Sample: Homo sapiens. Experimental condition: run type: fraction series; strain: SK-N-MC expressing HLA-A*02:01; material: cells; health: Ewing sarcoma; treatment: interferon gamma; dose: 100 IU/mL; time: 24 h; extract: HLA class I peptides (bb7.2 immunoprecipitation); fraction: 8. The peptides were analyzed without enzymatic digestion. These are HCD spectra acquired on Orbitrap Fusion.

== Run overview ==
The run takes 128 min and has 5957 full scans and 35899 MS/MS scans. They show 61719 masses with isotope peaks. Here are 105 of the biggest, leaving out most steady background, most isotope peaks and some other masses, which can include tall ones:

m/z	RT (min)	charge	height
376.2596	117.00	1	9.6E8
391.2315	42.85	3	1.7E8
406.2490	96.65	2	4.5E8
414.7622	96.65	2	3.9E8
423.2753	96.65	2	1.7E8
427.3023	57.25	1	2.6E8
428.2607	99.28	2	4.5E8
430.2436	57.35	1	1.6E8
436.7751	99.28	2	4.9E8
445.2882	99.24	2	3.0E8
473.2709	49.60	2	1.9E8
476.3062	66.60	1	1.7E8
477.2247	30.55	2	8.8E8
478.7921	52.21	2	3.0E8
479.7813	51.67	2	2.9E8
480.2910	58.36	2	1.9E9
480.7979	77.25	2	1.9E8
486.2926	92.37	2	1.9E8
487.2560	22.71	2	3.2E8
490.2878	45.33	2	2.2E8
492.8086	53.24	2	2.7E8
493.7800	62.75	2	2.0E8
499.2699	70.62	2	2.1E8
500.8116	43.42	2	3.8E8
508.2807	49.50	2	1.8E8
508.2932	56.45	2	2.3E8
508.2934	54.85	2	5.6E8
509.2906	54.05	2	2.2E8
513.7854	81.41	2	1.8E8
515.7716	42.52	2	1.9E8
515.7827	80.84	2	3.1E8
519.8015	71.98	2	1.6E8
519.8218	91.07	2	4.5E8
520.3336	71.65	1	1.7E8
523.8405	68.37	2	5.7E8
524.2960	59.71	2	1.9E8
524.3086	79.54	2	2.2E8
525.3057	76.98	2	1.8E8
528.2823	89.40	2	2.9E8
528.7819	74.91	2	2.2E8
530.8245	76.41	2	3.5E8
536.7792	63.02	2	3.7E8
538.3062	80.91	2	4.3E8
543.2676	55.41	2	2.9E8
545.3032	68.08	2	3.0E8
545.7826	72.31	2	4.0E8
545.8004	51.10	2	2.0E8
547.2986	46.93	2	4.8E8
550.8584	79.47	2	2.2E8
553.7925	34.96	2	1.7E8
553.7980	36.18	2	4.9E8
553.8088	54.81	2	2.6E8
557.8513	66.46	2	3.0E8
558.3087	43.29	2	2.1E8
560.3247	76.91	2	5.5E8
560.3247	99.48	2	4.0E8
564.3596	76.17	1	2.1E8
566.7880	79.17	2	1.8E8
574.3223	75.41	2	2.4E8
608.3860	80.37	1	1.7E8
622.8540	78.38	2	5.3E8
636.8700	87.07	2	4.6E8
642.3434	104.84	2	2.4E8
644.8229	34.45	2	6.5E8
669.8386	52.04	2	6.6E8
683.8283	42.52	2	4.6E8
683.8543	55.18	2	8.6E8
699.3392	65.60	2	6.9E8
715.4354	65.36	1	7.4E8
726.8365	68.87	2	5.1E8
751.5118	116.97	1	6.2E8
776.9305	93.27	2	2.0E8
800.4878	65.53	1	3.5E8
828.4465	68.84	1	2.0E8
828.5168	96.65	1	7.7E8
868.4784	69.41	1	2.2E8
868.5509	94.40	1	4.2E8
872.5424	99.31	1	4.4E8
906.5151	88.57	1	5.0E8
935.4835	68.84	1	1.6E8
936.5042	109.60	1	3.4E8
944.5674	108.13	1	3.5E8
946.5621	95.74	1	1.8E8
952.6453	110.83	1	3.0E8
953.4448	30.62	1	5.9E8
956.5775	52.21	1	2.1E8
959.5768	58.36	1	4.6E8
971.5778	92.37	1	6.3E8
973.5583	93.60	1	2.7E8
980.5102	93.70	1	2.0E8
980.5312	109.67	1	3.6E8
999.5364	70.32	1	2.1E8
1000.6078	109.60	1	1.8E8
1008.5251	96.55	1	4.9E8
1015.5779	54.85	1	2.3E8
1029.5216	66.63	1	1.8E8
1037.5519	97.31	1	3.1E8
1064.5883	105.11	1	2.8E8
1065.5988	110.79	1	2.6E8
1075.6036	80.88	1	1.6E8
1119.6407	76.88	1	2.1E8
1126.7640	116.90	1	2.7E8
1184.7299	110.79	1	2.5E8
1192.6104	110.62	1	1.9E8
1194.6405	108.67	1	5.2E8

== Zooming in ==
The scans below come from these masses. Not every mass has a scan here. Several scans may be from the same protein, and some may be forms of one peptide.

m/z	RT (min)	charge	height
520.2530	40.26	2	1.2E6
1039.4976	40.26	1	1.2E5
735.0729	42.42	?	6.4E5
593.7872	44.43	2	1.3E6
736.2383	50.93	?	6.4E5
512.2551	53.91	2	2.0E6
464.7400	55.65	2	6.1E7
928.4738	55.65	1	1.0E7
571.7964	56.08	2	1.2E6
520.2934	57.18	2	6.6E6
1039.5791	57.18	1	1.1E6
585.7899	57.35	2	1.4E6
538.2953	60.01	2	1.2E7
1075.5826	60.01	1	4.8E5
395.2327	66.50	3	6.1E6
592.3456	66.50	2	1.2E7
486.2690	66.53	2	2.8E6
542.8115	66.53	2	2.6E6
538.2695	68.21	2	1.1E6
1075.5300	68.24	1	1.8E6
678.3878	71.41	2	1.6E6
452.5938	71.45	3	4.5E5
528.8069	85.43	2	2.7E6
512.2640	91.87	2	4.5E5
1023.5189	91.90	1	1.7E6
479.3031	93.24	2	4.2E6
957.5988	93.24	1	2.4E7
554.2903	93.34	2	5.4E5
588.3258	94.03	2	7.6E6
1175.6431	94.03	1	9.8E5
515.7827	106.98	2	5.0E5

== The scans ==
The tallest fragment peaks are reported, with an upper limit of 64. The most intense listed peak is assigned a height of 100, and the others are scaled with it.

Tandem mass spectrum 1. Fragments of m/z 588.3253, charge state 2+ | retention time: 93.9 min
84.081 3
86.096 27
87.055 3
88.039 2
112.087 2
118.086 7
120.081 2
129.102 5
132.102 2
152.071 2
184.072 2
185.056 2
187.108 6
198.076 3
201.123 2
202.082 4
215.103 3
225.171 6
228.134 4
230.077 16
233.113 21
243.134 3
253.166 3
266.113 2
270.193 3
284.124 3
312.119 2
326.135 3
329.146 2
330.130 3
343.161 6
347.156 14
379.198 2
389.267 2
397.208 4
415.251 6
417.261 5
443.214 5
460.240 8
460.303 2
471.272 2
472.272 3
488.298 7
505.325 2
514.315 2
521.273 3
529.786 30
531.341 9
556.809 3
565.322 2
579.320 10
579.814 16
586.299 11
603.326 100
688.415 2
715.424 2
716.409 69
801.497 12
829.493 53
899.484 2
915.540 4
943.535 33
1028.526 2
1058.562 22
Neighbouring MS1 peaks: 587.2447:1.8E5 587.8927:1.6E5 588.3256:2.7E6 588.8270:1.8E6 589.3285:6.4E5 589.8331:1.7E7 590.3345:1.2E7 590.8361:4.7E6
Possible identities:
#1 RLFADILNDV, 0.99
Peak identities: imm(L/I) (86.096) | imm(N) (87.055) | imm(D) (88.039) | imm(R-NH3) (112.087) | y1 (118.086) | imm(F) (120.081) | int ND-CO (202.082) | y2-H2O (215.103) | int LN (228.134) | int ND (230.077) | y2 (233.113) | b2-NH3 (253.166) | b2 (270.193) | y3-H2O (329.146) | y3-NH3 (330.130) | int LND (343.161) | y3 (347.156) | a3 (389.267) | b7(2+) (415.251) | b3 (417.261) | y4-NH3 (443.214) | y4 (460.240) | a4 (460.303) | b4-NH3 (471.272) | b8(2+) (472.272) | b4 (488.298) | b9-NH3(2+) (521.273) | b9(2+) (529.786) | precursor-H2O(2+) (579.320) | precursor-NH3(2+) (579.814) | b5-NH3 (586.299) | b5 (603.326) | a6 (688.415) | b6 (716.409) | a7 (801.497) | b7 (829.493) | a8 (915.540) | b8 (943.535) | b9 (1058.562)

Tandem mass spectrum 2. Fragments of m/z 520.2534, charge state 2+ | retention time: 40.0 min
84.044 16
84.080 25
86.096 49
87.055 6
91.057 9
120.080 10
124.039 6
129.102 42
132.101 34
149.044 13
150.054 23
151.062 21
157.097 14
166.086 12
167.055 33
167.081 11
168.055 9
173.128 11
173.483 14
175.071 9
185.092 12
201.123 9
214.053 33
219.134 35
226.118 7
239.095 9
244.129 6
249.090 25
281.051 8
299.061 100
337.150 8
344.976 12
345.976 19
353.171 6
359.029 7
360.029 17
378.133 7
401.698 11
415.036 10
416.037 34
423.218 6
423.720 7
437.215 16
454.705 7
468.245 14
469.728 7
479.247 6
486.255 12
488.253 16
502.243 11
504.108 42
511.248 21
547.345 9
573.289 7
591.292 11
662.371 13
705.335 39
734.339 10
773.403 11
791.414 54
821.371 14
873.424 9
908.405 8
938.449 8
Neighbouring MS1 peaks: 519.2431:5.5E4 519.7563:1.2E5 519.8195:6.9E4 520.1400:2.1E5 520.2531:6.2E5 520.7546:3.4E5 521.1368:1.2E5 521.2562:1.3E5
Possible identities:
#1 TM[Oxidation]EDKLSSL, 0.99
Peak identities: imm(E-H2O) (84.044) | imm(K-NH3) (84.080) | imm(L/I) (86.096) | y1 (132.101) | b2-CH4SO (185.092) | y2-H2O (201.123) | y2 (219.134) | b2 (249.090) | b3 (378.133) | b8(2+) (454.705) | y8(2+) (469.728) | int EDKL (486.255) | precursor-CH4SO(2+) (488.253) | precursor-H2O(2+) (511.248) | y5 (547.345) | y6 (662.371) | b6 (734.339) | y7-H2O (773.403) | y7 (791.414) | b7 (821.371) | b8 (908.405) | y8 (938.449)

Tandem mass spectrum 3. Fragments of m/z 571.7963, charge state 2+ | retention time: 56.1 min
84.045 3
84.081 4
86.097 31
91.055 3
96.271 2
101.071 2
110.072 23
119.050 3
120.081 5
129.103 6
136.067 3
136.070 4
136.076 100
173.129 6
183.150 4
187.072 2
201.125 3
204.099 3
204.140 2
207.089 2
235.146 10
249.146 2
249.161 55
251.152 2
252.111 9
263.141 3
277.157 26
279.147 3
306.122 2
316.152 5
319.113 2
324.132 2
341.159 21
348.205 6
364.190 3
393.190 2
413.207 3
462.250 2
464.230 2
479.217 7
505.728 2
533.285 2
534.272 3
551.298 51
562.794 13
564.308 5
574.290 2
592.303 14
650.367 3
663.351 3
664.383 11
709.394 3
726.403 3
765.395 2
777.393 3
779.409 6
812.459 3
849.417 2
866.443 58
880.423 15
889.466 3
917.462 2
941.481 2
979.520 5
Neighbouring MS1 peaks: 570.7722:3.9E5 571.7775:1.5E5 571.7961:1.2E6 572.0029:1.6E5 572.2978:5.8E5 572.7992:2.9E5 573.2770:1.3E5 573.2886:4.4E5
Possible identities:
#1 YLSDIPIHNA, 0.99
Peak identities: imm(L/I) (86.097) | imm(H) (110.072) | imm(Y) (136.076) | int LS-CO (173.129) | y2-NH3 (187.072) | int LS (201.125) | y2 (204.099) | a2 (249.161) | int IH (251.152) | int HN (252.111) | b2 (277.157) | int LSD (316.152) | y3-NH3 (324.132) | y3 (341.159) | int PIH (348.205) | b3 (364.190) | int SDIP (413.207) | int PIHN (462.250) | b4 (479.217) | y5-NH3 (534.272) | y5 (551.298) | precursor-H2O(2+) (562.794) | a5 (564.308) | b5-H2O (574.290) | b5 (592.303) | y6 (664.383) | y7 (779.409) | y8-NH3 (849.417) | y8 (866.443) | y9 (979.520)

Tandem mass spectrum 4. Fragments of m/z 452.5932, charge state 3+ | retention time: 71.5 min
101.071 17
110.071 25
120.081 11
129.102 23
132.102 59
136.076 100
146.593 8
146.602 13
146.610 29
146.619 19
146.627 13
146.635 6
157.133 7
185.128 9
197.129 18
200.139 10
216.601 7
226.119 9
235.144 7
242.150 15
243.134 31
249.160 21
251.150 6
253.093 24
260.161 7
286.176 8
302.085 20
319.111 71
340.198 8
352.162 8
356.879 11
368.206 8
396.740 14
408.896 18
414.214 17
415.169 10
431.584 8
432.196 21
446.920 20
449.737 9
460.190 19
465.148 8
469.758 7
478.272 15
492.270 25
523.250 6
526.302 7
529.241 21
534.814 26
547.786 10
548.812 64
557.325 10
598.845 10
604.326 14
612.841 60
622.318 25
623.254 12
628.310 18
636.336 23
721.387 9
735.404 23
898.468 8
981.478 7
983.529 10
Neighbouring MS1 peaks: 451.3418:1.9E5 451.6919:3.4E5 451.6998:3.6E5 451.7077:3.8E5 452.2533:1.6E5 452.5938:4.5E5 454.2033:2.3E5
Possible identities:
#1 YLHDVKNILQL, 0.99
Peak identities: imm(Q) (101.071) | imm(H) (110.071) | y1 (132.102) | imm(Y) (136.076) | y2-H2O (242.150) | y2-NH3 (243.134) | a2 (249.160) | int LH (251.150) | int HD (253.093) | y2 (260.161) | int HDV (352.162) | b3 (414.214) | precursor-NH3(3+) (446.920) | b8(2+) (492.270) | b4 (529.241) | b9(2+) (548.812) | b10-NH3(2+) (604.326) | b10(2+) (612.841) | b5 (628.310) | b8 (983.529)

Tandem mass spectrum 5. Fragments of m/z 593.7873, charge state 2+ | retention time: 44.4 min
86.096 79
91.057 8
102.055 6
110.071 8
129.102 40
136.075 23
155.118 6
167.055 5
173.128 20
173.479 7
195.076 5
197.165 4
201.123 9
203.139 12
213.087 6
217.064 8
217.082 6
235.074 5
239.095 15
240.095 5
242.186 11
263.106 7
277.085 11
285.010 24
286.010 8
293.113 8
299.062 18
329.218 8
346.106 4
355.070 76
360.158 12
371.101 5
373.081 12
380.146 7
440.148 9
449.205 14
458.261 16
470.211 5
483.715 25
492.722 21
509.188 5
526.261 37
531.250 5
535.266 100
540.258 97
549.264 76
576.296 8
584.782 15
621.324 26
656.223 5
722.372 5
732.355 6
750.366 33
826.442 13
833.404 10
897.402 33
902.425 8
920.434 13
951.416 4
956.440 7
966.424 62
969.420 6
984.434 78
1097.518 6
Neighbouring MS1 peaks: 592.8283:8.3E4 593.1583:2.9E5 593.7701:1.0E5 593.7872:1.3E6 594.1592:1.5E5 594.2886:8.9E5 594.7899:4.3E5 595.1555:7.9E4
Possible identities:
#1 KLSEYEM[Oxidation]SIA, 0.99
Peak identities: imm(L/I) (86.096) | imm(E) (102.055) | imm(Y) (136.075) | int LS-CO (173.128) | int LS (201.123) | y2 (203.139) | int M[Oxidation]S-H2O (217.064) | int SE (217.082) | int M[Oxidation]S (235.074) | b2 (242.186) | int EM[Oxidation] (277.085) | int EY (293.113) | b3 (329.218) | int SEY (380.146) | int YEM[Oxidation] (440.148) | b7(2+) (449.205) | b4 (458.261) | b8-H2O(2+) (483.715) | b8(2+) (492.722) | int SEYE (509.188) | b9-H2O(2+) (540.258) | b9(2+) (549.264) | precursor-H2O(2+) (584.782) | b5 (621.324) | a6 (722.372) | b6-H2O (732.355) | b6 (750.366) | b7-CH4SO (833.404) | b7 (897.402) | b8-CH4SO (920.434) | a8 (956.440) | b8-H2O (966.424) | b8 (984.434) | b9 (1097.518)

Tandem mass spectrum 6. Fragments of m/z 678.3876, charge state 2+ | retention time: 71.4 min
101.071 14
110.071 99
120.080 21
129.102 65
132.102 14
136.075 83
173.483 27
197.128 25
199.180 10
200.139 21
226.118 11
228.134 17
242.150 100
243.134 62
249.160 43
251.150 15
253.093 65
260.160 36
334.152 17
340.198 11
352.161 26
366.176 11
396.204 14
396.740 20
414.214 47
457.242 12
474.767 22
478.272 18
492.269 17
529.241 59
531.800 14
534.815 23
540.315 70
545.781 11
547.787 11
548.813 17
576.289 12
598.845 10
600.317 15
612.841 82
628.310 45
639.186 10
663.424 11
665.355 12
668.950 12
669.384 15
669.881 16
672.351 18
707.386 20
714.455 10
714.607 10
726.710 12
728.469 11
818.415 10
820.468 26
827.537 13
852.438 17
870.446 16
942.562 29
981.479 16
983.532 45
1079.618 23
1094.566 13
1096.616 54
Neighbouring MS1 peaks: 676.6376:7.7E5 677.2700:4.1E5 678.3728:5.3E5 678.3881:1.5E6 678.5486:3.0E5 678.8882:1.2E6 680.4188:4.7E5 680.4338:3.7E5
Same neutral mass as scan 4, in a different charge state and at about the same time. The peaks in common include that scan's b4, b5, b8, b8(2+), b9(2+), b10(2+), y1 and y2.
Possible identities:
#1 YLHDVKNILQL, 0.99
Peak identities: imm(Q) (101.071) | imm(H) (110.071) | y1 (132.102) | imm(Y) (136.075) | int NI-CO (200.139) | int NI (228.134) | y2-H2O (242.150) | y2-NH3 (243.134) | a2 (249.160) | int LH (251.150) | int HD (253.093) | y2 (260.160) | int HDV (352.161) | int LHD (366.176) | b3-H2O (396.204) | b3 (414.214) | int DVKN (457.242) | b8(2+) (492.269) | b4 (529.241) | y9-NH3(2+) (531.800) | y9(2+) (540.315) | b9(2+) (548.813) | a5 (600.317) | b10(2+) (612.841) | b5 (628.310) | precursor-H2O(2+) (669.384) | precursor-NH3(2+) (669.881) | y6 (728.469) | y7 (827.537) | b7-H2O (852.438) | b7 (870.446) | y8 (942.562) | b8 (983.532) | y9 (1079.618) | b9 (1096.616)

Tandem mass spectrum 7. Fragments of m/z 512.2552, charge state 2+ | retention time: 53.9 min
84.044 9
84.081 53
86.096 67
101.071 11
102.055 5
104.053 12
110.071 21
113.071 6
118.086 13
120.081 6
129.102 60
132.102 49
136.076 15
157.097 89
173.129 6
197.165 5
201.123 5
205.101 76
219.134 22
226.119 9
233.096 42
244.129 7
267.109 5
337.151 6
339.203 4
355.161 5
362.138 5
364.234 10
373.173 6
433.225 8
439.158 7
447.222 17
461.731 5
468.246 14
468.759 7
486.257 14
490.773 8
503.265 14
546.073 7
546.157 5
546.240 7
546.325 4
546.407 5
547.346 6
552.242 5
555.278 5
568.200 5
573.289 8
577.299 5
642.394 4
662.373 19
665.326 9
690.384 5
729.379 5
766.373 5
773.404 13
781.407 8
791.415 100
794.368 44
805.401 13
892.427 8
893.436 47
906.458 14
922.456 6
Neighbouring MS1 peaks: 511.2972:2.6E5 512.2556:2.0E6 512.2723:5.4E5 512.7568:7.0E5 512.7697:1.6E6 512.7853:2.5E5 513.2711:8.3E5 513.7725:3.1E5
Relative to scan 2, the neutral mass is about 16.00 Da lighter. Shared peaks include scan 2's y1, y2, y5, y6 and y7. Shifted by that mass, divided by the ion's charge: scan 2's b2 to 233.096, b3 to 362.138, y8 to 922.456, y8(2+) to 461.731.
Possible identities:
#1 TMEDKLSSL, 0.99
Peak identities: imm(E-H2O) (84.044) | imm(K-NH3) (84.081) | imm(L/I) (86.096) | imm(E) (102.055) | imm(M) (104.053) | y1 (132.102) | y2-H2O (201.123) | a2 (205.101) | y2 (219.134) | b2 (233.096) | int EDK-H2O (355.161) | b3 (362.138) | int EDK (373.173) | y8(2+) (461.731) | int EDKL (486.257) | y5 (547.346) | y6 (662.373) | y7-H2O (773.404) | y7 (791.415) | y8 (922.456)

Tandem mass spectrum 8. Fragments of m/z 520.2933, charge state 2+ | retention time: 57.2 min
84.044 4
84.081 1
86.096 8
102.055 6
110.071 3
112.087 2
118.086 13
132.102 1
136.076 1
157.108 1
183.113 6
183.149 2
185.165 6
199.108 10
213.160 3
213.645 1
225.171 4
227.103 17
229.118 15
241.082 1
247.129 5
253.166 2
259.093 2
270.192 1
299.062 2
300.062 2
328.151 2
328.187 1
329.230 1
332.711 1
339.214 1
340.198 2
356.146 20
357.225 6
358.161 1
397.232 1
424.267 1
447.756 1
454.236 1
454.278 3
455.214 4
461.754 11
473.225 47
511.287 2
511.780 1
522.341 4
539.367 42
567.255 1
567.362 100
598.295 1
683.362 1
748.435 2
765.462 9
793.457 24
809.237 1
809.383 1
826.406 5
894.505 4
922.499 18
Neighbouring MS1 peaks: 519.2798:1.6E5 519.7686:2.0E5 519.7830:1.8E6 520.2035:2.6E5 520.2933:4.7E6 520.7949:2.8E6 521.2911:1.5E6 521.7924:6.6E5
Possible identities:
#1 RLSPIPEEV, 0.99
Peak identities: imm(E-H2O) (84.044) | imm(L/I) (86.096) | imm(E) (102.055) | imm(R-NH3) (112.087) | y1 (118.086) | int PE-CO (199.108) | int PE (227.103) | y2-H2O (229.118) | int EE-H2O (241.082) | y2 (247.129) | b2-NH3 (253.166) | int EE (259.093) | b2 (270.192) | a3 (329.230) | b6(2+) (332.711) | b3-H2O (339.214) | b3-NH3 (340.198) | int PEE (356.146) | b3 (357.225) | y3-H2O (358.161) | b7(2+) (397.232) | b4 (454.278) | y4-H2O (455.214) | b8(2+) (461.754) | y4 (473.225) | precursor-H2O(2+) (511.287) | precursor-NH3(2+) (511.780) | a5 (539.367) | b5 (567.362) | y6 (683.362) | a7 (765.462) | b7 (793.457) | a8 (894.505) | b8 (922.499)

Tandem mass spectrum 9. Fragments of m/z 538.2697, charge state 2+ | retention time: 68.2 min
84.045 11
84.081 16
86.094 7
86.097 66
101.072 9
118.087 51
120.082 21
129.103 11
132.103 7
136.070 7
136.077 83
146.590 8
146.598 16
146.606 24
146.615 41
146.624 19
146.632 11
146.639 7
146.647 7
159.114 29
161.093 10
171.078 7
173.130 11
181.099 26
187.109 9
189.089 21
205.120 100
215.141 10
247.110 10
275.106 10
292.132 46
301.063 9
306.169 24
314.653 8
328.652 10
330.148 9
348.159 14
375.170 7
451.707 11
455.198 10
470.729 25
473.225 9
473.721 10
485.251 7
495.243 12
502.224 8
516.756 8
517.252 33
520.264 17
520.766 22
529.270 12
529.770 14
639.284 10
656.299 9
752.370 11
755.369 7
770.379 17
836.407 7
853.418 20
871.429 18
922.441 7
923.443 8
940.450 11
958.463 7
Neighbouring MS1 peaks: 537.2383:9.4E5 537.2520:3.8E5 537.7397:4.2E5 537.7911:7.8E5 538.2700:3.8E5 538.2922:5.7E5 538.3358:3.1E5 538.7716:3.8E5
Possible identities:
#1 YQYTTLTSV, 0.99
Peak identities: imm(Q-NH3) (84.045) | imm(L/I) (86.097) | imm(Q) (101.072) | y1 (118.087) | imm(Y) (136.077) | int TS-CO (161.093) | int TS-H2O (171.078) | y2-H2O (187.109) | int TS (189.089) | y2 (205.120) | int TL (215.141) | b2-NH3 (275.106) | b2 (292.132) | y3 (306.169) | b3 (455.198) | precursor-H2O(2+) (529.270) | precursor-H2O(2+)+i (529.770) | b5-H2O (639.284) | b6-H2O (752.370) | b6 (770.379) | b7-H2O (853.418) | b7 (871.429) | b8-H2O (940.450) | b8 (958.463)

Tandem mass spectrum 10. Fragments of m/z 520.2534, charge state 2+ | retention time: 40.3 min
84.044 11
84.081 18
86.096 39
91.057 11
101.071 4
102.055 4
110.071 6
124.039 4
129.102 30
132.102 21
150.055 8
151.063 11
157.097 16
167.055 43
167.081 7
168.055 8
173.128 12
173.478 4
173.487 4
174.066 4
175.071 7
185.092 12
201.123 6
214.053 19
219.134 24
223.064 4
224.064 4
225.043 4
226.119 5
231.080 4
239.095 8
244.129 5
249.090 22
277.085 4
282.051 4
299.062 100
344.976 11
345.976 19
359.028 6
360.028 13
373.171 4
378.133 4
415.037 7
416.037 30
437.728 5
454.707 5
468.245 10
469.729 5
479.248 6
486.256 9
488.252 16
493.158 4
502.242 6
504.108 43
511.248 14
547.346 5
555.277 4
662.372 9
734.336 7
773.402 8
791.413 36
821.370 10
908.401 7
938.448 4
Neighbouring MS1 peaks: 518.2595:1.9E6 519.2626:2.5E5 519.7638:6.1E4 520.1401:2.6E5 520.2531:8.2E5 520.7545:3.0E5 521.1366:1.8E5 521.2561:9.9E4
The same precursor as scan 2 and at about the same time. Shared peaks include that scan's b8(2+), y1, y2, y5, y6, y7, y8 and y8(2+).
Possible identities:
#1 TM[Oxidation]EDKLSSL, 0.99
Peak identities: imm(E-H2O) (84.044) | imm(K-NH3) (84.081) | imm(L/I) (86.096) | imm(E) (102.055) | y1 (132.102) | b2-CH4SO (185.092) | y2-H2O (201.123) | y2 (219.134) | b2-H2O (231.080) | b2 (249.090) | int EDK (373.171) | b3 (378.133) | y8-CH4SO(2+) (437.728) | b8(2+) (454.707) | y8(2+) (469.729) | int EDKL (486.256) | precursor-CH4SO(2+) (488.252) | b4 (493.158) | precursor-H2O(2+) (511.248) | y5 (547.346) | y6 (662.372) | b6 (734.336) | y7-H2O (773.402) | y7 (791.413) | b7 (821.370) | b8 (908.401) | y8 (938.448)

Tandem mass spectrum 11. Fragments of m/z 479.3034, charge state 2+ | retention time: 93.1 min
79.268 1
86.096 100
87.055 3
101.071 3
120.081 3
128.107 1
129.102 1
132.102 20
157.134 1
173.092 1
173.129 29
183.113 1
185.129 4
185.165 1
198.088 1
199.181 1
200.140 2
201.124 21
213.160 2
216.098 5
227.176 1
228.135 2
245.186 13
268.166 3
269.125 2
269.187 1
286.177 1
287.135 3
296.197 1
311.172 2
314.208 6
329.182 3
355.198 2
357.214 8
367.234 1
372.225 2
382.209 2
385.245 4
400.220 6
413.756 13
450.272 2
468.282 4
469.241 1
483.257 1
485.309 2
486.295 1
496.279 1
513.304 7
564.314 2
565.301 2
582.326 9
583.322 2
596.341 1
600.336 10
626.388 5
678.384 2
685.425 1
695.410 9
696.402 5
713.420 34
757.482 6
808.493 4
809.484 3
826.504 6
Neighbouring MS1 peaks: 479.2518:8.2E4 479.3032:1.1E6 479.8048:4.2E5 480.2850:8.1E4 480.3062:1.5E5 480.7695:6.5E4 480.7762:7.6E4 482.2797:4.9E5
Possible identities:
#1 TVIATNILL, 0.99
Peak identities: imm(L/I) (86.096) | imm(N) (87.055) | y1 (132.102) | int IA-CO (157.134) | int AT (173.092) | a2 (173.129) | b2-H2O (183.113) | int IA (185.129) | int VI-CO (185.165) | int TN-H2O (198.088) | int NI-CO (200.140) | b2 (201.124) | int VI (213.160) | int TN (216.098) | y2-H2O (227.176) | int NI (228.135) | y2 (245.186) | int IAT-H2O (268.166) | int ATN-H2O (269.125) | int IAT (286.177) | int ATN (287.135) | b3-H2O (296.197) | int TNI-H2O (311.172) | b3 (314.208) | int TNI (329.182) | b4-H2O (367.234) | b4 (385.245) | int IATN (400.220) | b5-H2O (468.282) | b5 (486.295) | b6-H2O (582.326) | b6 (600.336) | y6-H2O (626.388) | a7 (685.425) | b7-H2O (695.410) | b7 (713.420) | y7 (757.482) | b8-H2O (808.493) | b8-NH3 (809.484) | b8 (826.504)

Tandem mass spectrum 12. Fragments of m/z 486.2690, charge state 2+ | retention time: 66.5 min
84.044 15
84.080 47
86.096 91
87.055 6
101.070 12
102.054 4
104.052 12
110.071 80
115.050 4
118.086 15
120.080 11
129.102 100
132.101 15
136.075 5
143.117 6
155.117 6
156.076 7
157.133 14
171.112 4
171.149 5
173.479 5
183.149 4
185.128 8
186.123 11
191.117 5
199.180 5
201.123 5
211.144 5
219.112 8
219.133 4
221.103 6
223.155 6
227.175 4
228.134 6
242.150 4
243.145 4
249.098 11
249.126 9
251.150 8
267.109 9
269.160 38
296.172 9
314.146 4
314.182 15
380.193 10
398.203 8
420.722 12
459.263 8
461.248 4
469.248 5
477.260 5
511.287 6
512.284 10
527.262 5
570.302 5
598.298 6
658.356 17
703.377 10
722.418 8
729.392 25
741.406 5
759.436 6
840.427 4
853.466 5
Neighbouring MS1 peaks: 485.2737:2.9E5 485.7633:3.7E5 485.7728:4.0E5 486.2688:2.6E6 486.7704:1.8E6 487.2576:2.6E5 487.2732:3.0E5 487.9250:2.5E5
Possible identities:
#1 GGKAFLEHL, 0.99
Peak identities: imm(E-H2O) (84.044) | imm(K-NH3) (84.080) | imm(L/I) (86.096) | a2 (87.055) | imm(E) (102.054) | imm(H) (110.071) | b2 (115.050) | imm(F) (120.080) | y1 (132.101) | int GK (186.123) | int AF-CO (191.117) | int AF (219.112) | b3 (243.145) | int EH-H2O (249.098) | y2-H2O (251.150) | int EH (267.109) | y2 (269.160) | b4-H2O (296.172) | b4 (314.182) | y3-H2O (380.193) | y3 (398.203) | b8(2+) (420.722) | b5 (461.248) | precursor-H2O(2+) (477.260) | y4 (511.287) | int FLEH (527.262) | y5 (658.356) | b7 (703.377) | y6 (729.392)

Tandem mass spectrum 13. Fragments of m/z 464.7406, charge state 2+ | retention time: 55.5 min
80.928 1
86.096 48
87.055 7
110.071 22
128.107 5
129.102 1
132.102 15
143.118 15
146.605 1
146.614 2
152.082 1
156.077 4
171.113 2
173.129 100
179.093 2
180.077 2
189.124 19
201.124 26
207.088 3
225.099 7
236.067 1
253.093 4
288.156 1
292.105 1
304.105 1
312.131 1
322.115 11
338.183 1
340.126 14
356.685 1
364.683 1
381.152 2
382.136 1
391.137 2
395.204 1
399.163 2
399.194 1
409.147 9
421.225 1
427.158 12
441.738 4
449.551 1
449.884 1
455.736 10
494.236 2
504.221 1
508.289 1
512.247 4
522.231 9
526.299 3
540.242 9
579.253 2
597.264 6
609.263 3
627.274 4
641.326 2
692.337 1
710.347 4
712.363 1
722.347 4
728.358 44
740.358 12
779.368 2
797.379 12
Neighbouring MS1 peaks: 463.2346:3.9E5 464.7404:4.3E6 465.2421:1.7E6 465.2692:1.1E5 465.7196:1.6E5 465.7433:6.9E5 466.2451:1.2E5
Possible identities:
#1 SLSDHSLGI, 0.99
Peak identities: imm(L/I) (86.096) | imm(H) (110.071) | y1 (132.102) | y2-H2O (171.113) | a2 (173.129) | y2 (189.124) | b2 (201.124) | int HS-H2O (207.088) | int HS (225.099) | int DH (253.093) | b3 (288.156) | int SDH-H2O (322.115) | int HSL (338.183) | int SDH (340.126) | y7(2+) (364.683) | int HSLG (395.204) | b8(2+) (399.194) | y8(2+) (421.225) | int SDHS (427.158) | precursor-H2O(2+) (455.736) | y5-H2O (508.289) | a5 (512.247) | b5-H2O (522.231) | y5 (526.299) | b5 (540.242) | b6-H2O (609.263) | b6 (627.274) | y6 (641.326) | y7-H2O (710.347) | a7 (712.363) | b7-H2O (722.347) | y7 (728.358) | b7 (740.358) | b8-H2O (779.368) | b8 (797.379)

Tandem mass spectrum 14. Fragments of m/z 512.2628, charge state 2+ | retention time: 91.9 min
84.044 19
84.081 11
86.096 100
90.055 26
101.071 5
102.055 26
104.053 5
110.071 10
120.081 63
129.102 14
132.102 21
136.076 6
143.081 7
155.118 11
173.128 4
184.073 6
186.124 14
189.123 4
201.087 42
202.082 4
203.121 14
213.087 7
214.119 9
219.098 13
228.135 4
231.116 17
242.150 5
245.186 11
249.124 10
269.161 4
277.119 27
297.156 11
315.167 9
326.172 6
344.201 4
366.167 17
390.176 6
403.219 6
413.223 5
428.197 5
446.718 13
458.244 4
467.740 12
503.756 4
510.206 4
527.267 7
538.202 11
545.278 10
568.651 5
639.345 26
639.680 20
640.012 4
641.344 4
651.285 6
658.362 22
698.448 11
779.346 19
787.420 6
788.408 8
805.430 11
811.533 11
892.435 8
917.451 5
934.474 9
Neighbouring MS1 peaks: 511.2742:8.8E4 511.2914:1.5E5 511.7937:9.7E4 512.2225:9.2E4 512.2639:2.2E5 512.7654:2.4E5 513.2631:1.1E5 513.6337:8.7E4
Possible identities:
#1 VMINSIFEA, 0.99
Peak identities: imm(E-H2O) (84.044) | imm(L/I) (86.096) | y1 (90.055) | imm(E) (102.055) | imm(M) (104.053) | imm(F) (120.081) | int NS-H2O (184.073) | y2-H2O (201.087) | int NS (202.082) | a2 (203.121) | y2 (219.098) | int IN (228.135) | b2 (231.116) | int FE-CO (249.124) | int FE (277.119) | int INS-H2O (297.156) | int INS (315.167) | b3 (344.201) | y3 (366.167) | b4 (458.244) | precursor-NH3(2+) (503.756) | b5-H2O (527.267) | b5 (545.278) | b6 (658.362) | b7-H2O (787.420) | b7-NH3 (788.408) | b7 (805.430) | b8-NH3 (917.451) | b8 (934.474)

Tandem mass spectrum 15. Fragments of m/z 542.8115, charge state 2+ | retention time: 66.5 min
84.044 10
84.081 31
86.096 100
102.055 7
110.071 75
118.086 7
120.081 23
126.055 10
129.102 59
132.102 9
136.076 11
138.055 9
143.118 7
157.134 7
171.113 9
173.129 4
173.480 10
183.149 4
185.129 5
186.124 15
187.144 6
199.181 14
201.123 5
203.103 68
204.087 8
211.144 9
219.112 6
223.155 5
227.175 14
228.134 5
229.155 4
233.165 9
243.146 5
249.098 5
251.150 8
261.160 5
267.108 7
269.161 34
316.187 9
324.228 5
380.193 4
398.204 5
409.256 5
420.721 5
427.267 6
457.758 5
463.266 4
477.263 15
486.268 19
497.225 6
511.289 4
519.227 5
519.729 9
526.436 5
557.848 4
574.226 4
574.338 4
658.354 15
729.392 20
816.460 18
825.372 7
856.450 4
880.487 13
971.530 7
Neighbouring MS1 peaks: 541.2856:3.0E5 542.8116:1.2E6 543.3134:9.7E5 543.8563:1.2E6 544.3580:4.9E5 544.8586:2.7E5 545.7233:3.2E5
Against scan 12, this peptide measures about 113.09 Da heavier. The peaks in common include scan 12's y1, y2, y3, y4, y5 and y6. Moved by the same mass, divided by the ion's charge: that scan's b2 to 228.134 (b3 here), b4 to 427.267 (b5 here), b5 to 574.338 (b6 here), b7 to 816.460 (b8 here), b8(2+) to 477.263 (b9(2+) here).
Possible identities:
#1 LGGKAFLEHL, 0.99
Peak identities: imm(E-H2O) (84.044) | imm(K-NH3) (84.081) | imm(L/I) (86.096) | imm(E) (102.055) | imm(H) (110.071) | imm(F) (120.081) | y1 (132.102) | a2 (143.118) | b2 (171.113) | int GK (186.124) | int AF (219.112) | b3 (228.134) | int FL-CO (233.165) | int GGK (243.146) | int EH-H2O (249.098) | y2-H2O (251.150) | int FL (261.160) | int EH (267.108) | y2 (269.161) | y3-H2O (380.193) | y3 (398.204) | b5-H2O (409.256) | b5 (427.267) | y8(2+) (457.758) | b9(2+) (477.263) | y9(2+) (486.268) | y4 (511.289) | b6 (574.338) | y5 (658.354) | y6 (729.392) | b8 (816.460) | y9 (971.530)

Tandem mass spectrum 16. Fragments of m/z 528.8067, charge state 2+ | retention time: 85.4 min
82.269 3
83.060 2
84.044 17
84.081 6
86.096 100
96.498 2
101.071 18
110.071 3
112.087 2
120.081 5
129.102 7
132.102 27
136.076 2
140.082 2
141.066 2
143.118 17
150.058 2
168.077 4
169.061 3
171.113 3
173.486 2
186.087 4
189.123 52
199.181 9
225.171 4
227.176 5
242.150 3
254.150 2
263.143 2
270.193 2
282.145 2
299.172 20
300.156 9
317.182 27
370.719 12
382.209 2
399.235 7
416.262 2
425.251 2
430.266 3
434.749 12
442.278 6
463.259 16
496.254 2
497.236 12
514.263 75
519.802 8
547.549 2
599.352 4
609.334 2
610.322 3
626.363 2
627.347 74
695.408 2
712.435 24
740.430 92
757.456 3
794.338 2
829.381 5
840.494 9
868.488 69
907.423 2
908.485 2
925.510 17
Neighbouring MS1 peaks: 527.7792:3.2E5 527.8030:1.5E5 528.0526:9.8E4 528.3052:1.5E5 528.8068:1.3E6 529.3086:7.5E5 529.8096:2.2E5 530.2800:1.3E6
Possible identities:
#1 RLEDLIQGL, 0.99
Peak identities: imm(E-H2O) (84.044) | imm(L/I) (86.096) | imm(Q) (101.071) | imm(R-NH3) (112.087) | y1 (132.102) | y2-H2O (171.113) | int QG (186.087) | y2 (189.123) | int LI-CO (199.181) | int LI (227.176) | int IQ (242.150) | b2 (270.193) | y3-H2O (299.172) | y3-NH3 (300.156) | y3 (317.182) | b6(2+) (370.719) | b3-NH3 (382.209) | b3 (399.235) | y4 (430.266) | b7(2+) (434.749) | b8(2+) (463.259) | b4-H2O (496.254) | b4-NH3 (497.236) | b4 (514.263) | precursor-H2O(2+) (519.802) | a5 (599.352) | b5-H2O (609.334) | b5-NH3 (610.322) | b5 (627.347) | a6 (712.435) | b6 (740.430) | a7 (840.494) | b7 (868.488) | b8-NH3 (908.485) | b8 (925.510)

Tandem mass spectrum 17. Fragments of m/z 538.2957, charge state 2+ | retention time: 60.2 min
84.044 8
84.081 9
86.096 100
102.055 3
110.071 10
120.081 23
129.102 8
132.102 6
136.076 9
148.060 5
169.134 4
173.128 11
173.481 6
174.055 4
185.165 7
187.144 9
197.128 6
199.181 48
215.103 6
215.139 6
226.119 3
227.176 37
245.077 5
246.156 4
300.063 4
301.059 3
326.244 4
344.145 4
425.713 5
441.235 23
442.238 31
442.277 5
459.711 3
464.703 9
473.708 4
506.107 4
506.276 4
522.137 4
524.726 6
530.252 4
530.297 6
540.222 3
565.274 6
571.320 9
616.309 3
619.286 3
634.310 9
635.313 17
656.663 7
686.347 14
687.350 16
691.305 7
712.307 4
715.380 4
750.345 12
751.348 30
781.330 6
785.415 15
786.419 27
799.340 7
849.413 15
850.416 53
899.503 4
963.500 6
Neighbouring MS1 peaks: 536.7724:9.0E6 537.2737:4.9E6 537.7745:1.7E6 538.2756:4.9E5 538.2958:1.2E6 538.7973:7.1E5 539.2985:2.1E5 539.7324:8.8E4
Possible identities:
#1 LLVDEIM[Oxidation]RA, 0.99
Peak identities: imm(E-H2O) (84.044) | imm(L/I) (86.096) | imm(E) (102.055) | a2 (199.181) | b2 (227.176) | y2 (246.156) | b3 (326.244) | int VDE (344.145) | y4-CH4SO (442.277) | y4 (506.276) | y5-CH4SO (571.320) | y5 (635.313) | y6-CH4SO (686.347) | y6 (750.345) | y7-CH4SO (785.415) | y7 (849.413)

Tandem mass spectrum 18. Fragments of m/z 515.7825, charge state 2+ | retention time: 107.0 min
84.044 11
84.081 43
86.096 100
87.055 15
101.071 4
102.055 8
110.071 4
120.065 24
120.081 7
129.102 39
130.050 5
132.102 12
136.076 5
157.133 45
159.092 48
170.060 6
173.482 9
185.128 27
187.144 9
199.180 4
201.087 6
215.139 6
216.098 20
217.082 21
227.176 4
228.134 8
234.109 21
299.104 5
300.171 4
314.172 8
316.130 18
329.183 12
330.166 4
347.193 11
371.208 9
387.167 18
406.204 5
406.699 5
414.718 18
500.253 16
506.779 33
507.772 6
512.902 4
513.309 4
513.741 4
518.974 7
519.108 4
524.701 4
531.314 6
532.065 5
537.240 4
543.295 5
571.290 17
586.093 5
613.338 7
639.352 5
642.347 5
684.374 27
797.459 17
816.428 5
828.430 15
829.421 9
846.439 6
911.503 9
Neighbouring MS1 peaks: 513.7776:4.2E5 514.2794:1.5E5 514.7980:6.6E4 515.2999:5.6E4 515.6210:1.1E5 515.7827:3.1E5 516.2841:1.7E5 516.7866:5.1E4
Possible identities:
#1 ALWEALLNT, 0.99
Peak identities: imm(E-H2O) (84.044) | imm(L/I) (86.096) | imm(N) (87.055) | y1-H2O (102.055) | y1 (120.065) | a2 (157.133) | imm(W) (159.092) | b2 (185.128) | int LL-CO (199.180) | int EA (201.087) | y2-H2O (216.098) | y2-NH3 (217.082) | int LL (227.176) | int LN (228.134) | y2 (234.109) | int LW (300.171) | int EAL (314.172) | int WE (316.130) | y3-H2O (329.183) | y3-NH3 (330.166) | y3 (347.193) | b3 (371.208) | int WEA (387.167) | b4 (500.253) | precursor-H2O(2+) (506.779) | y5-H2O (513.309) | y5 (531.314) | a5 (543.295) | b5 (571.290) | y6-H2O (642.347) | b6 (684.374) | b7 (797.459) | y7-H2O (828.430) | y7-NH3 (829.421) | y7 (846.439) | b8 (911.503)

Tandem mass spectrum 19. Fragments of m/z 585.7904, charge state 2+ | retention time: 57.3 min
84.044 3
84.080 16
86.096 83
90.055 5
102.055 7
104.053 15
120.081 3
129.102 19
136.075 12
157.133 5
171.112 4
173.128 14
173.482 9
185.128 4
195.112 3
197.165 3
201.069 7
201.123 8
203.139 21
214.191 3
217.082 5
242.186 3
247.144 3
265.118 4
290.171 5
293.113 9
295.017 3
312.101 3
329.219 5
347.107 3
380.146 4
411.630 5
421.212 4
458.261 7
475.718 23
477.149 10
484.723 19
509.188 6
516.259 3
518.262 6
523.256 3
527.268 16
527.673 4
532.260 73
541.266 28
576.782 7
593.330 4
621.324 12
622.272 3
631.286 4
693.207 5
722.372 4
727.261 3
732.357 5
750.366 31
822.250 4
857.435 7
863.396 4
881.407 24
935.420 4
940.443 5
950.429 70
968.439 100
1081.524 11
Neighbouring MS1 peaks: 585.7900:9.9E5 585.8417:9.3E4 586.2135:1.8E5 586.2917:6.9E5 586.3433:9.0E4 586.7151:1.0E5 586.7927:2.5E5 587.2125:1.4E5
Relative to scan 5, this peptide measures about 15.99 Da lighter. Recurring here: scan 5's b2, b3, b4, b5, b6 and y2. Shifted by that mass, divided by the ion's charge: scan 5's b7 to 881.407, b8 to 968.439, b8(2+) to 484.723, b9 to 1081.524, b9(2+) to 541.266.
Possible identities:
#1 KLSEYEMSIA, 0.99
Peak identities: imm(E-H2O) (84.044) | imm(K-NH3) (84.080) | imm(L/I) (86.096) | y1 (90.055) | imm(E) (102.055) | imm(M) (104.053) | imm(Y) (136.075) | int LS-CO (173.128) | y2-H2O (185.128) | int LS (201.123) | y2 (203.139) | a2 (214.191) | int SE (217.082) | b2 (242.186) | int EY-CO (265.118) | y3 (290.171) | int EY (293.113) | b3 (329.219) | int SEY (380.146) | y4 (421.212) | b4 (458.261) | b8-H2O(2+) (475.718) | b8(2+) (484.723) | int SEYE (509.188) | b9-H2O(2+) (532.260) | b9(2+) (541.266) | precursor-H2O(2+) (576.782) | a5 (593.330) | b5 (621.324) | a6 (722.372) | b6-H2O (732.357) | b6 (750.366) | b7-H2O (863.396) | b7 (881.407) | a8 (940.443) | b8-H2O (950.429) | b8 (968.439) | b9 (1081.524)

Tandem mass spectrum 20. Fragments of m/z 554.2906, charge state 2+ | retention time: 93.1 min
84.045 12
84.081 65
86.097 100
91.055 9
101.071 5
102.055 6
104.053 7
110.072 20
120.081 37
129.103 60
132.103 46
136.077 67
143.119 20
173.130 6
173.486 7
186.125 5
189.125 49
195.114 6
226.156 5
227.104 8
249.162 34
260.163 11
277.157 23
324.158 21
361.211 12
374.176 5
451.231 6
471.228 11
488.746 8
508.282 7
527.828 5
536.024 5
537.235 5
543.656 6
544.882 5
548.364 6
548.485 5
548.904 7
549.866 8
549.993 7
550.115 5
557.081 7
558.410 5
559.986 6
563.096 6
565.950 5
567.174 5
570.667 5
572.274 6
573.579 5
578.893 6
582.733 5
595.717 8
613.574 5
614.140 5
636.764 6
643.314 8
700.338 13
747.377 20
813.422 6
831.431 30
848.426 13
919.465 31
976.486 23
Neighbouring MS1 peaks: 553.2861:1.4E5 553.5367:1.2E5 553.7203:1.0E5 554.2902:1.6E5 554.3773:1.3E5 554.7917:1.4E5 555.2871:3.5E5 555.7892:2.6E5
Possible identities:
#1 YLPPEFTAGL, 0.99
Peak identities: imm(E-H2O) (84.045) | imm(L/I) (86.097) | imm(E) (102.055) | imm(F) (120.081) | y1 (132.103) | imm(Y) (136.077) | y2 (189.125) | int PP (195.114) | int PE (227.104) | a2 (249.162) | y3 (260.163) | b2 (277.157) | int PPE (324.158) | y4 (361.211) | int PEF (374.176) | int PPEF (471.228) | y5 (508.282) | int PPEFT (572.274) | int PPEFTA (643.314) | b6 (747.377) | y8-H2O (813.422) | y8 (831.431) | b7 (848.426) | b8 (919.465) | b9 (976.486)

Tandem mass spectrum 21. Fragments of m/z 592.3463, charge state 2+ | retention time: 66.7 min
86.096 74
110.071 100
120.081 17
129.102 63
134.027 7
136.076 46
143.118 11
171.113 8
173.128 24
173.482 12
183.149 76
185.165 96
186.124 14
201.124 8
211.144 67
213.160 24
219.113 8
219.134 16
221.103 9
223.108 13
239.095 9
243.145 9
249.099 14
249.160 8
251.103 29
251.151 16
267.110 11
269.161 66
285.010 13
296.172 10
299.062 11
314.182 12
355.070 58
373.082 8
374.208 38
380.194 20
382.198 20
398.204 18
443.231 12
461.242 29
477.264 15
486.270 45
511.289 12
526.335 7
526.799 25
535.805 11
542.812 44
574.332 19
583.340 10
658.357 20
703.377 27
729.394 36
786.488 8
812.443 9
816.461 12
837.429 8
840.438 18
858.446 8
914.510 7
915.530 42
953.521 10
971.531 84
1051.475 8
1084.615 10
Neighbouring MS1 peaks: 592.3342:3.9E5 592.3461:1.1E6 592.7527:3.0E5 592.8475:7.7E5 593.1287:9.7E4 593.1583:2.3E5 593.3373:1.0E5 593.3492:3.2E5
Against scan 15, the neutral mass is about 99.07 Da heavier. Recurring here: that scan's y2, y3, y4, y5, y6, y9 and y9(2+). Moved by the same mass, divided by the ion's charge: that scan's b5 to 526.335 (b6 here), b8 to 915.530 (b9 here), b9(2+) to 526.799 (b10(2+) here).
Possible identities:
#1 VLGGKAFLEHL, 0.99
Peak identities: imm(L/I) (86.096) | imm(H) (110.071) | imm(F) (120.081) | int LG-CO (143.118) | int LG (171.113) | a2 (185.165) | int GK (186.124) | b2 (213.160) | int AF (219.113) | int GGK (243.145) | int EH-H2O (249.099) | y2-H2O (251.151) | int EH (267.110) | y2 (269.161) | int GGKA (314.182) | y3-H2O (380.194) | y3 (398.204) | int AFLE (461.242) | y9-H2O(2+) (477.264) | y9(2+) (486.270) | y4 (511.289) | b6 (526.335) | b10(2+) (526.799) | y10(2+) (542.812) | precursor-H2O(2+) (583.340) | y5 (658.357) | y6 (729.394) | b8 (786.488) | y8 (914.510) | b9 (915.530) | y9-H2O (953.521) | y9 (971.531) | y10 (1084.615)

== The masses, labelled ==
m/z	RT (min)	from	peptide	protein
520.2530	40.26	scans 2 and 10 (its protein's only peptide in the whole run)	TM[Oxidation]EDKLSSL	EAPP (rests on one peptide)
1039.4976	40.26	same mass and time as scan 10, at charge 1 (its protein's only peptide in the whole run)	TM[Oxidation]EDKLSSL	EAPP (rests on one peptide)
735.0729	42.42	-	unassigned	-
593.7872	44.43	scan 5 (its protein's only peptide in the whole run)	KLSEYEM[Oxidation]SIA	ATAD1 (rests on one peptide)
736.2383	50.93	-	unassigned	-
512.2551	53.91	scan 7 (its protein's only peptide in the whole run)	TMEDKLSSL	EAPP (rests on one peptide)
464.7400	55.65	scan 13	SLSDHSLGI	ID2
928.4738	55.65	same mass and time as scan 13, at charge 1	SLSDHSLGI	ID2
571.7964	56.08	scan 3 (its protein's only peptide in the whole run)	YLSDIPIHNA	GUCY1A1 (rests on one peptide)
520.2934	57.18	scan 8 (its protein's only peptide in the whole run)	RLSPIPEEV	RSF1 (rests on one peptide)
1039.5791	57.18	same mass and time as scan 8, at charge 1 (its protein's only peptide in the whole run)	RLSPIPEEV	RSF1 (rests on one peptide)
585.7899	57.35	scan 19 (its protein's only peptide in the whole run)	KLSEYEMSIA	ATAD1 (rests on one peptide)
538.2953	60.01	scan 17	LLVDEIM[Oxidation]RA	CCT6A (or a close relative)
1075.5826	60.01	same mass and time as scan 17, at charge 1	LLVDEIM[Oxidation]RA	CCT6A (or a close relative)
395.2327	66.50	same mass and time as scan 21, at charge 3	VLGGKAFLEHL	CEP76
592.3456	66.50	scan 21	VLGGKAFLEHL	CEP76
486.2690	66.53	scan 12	GGKAFLEHL	CEP76
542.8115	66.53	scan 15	LGGKAFLEHL	CEP76
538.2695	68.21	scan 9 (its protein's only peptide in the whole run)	YQYTTLTSV	SLC35F2 (rests on one peptide)
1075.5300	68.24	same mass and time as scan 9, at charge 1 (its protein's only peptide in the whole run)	YQYTTLTSV	SLC35F2 (rests on one peptide)
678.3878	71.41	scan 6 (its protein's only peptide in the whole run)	YLHDVKNILQL	PREP (rests on one peptide)
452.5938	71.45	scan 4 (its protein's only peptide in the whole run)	YLHDVKNILQL	PREP (rests on one peptide)
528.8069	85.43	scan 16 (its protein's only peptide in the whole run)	RLEDLIQGL	PEDS1 (rests on one peptide)
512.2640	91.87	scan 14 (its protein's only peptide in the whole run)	VMINSIFEA	ARMH3 (rests on one peptide)
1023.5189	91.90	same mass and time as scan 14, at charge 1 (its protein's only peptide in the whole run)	VMINSIFEA	ARMH3 (rests on one peptide)
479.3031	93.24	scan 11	TVIATNILL	CCT6A (or a close relative)
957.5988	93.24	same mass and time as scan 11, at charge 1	TVIATNILL	CCT6A (or a close relative)
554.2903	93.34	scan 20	YLPPEFTAGL	PKMYT1
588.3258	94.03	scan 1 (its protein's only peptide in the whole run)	RLFADILNDV	RUSF1 (rests on one peptide)
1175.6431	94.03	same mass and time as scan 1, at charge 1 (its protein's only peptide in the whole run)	RLFADILNDV	RUSF1 (rests on one peptide)
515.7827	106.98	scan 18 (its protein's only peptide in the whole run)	ALWEALLNT	SCFD2 (rests on one peptide)

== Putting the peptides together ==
- Scans 11 and 17: 2 peptides of T-complex protein 1 subunit zeta (CCT6A, P40227). These scans cover residues 509-524 of its 531 residues. Each could also come from a close relative.
- Scans 12, 15 and 21: 3 peptides of Centrosomal protein of 76 kDa (CEP76, Q8TAP6). These scans cover residues 112-122 of its 659 residues.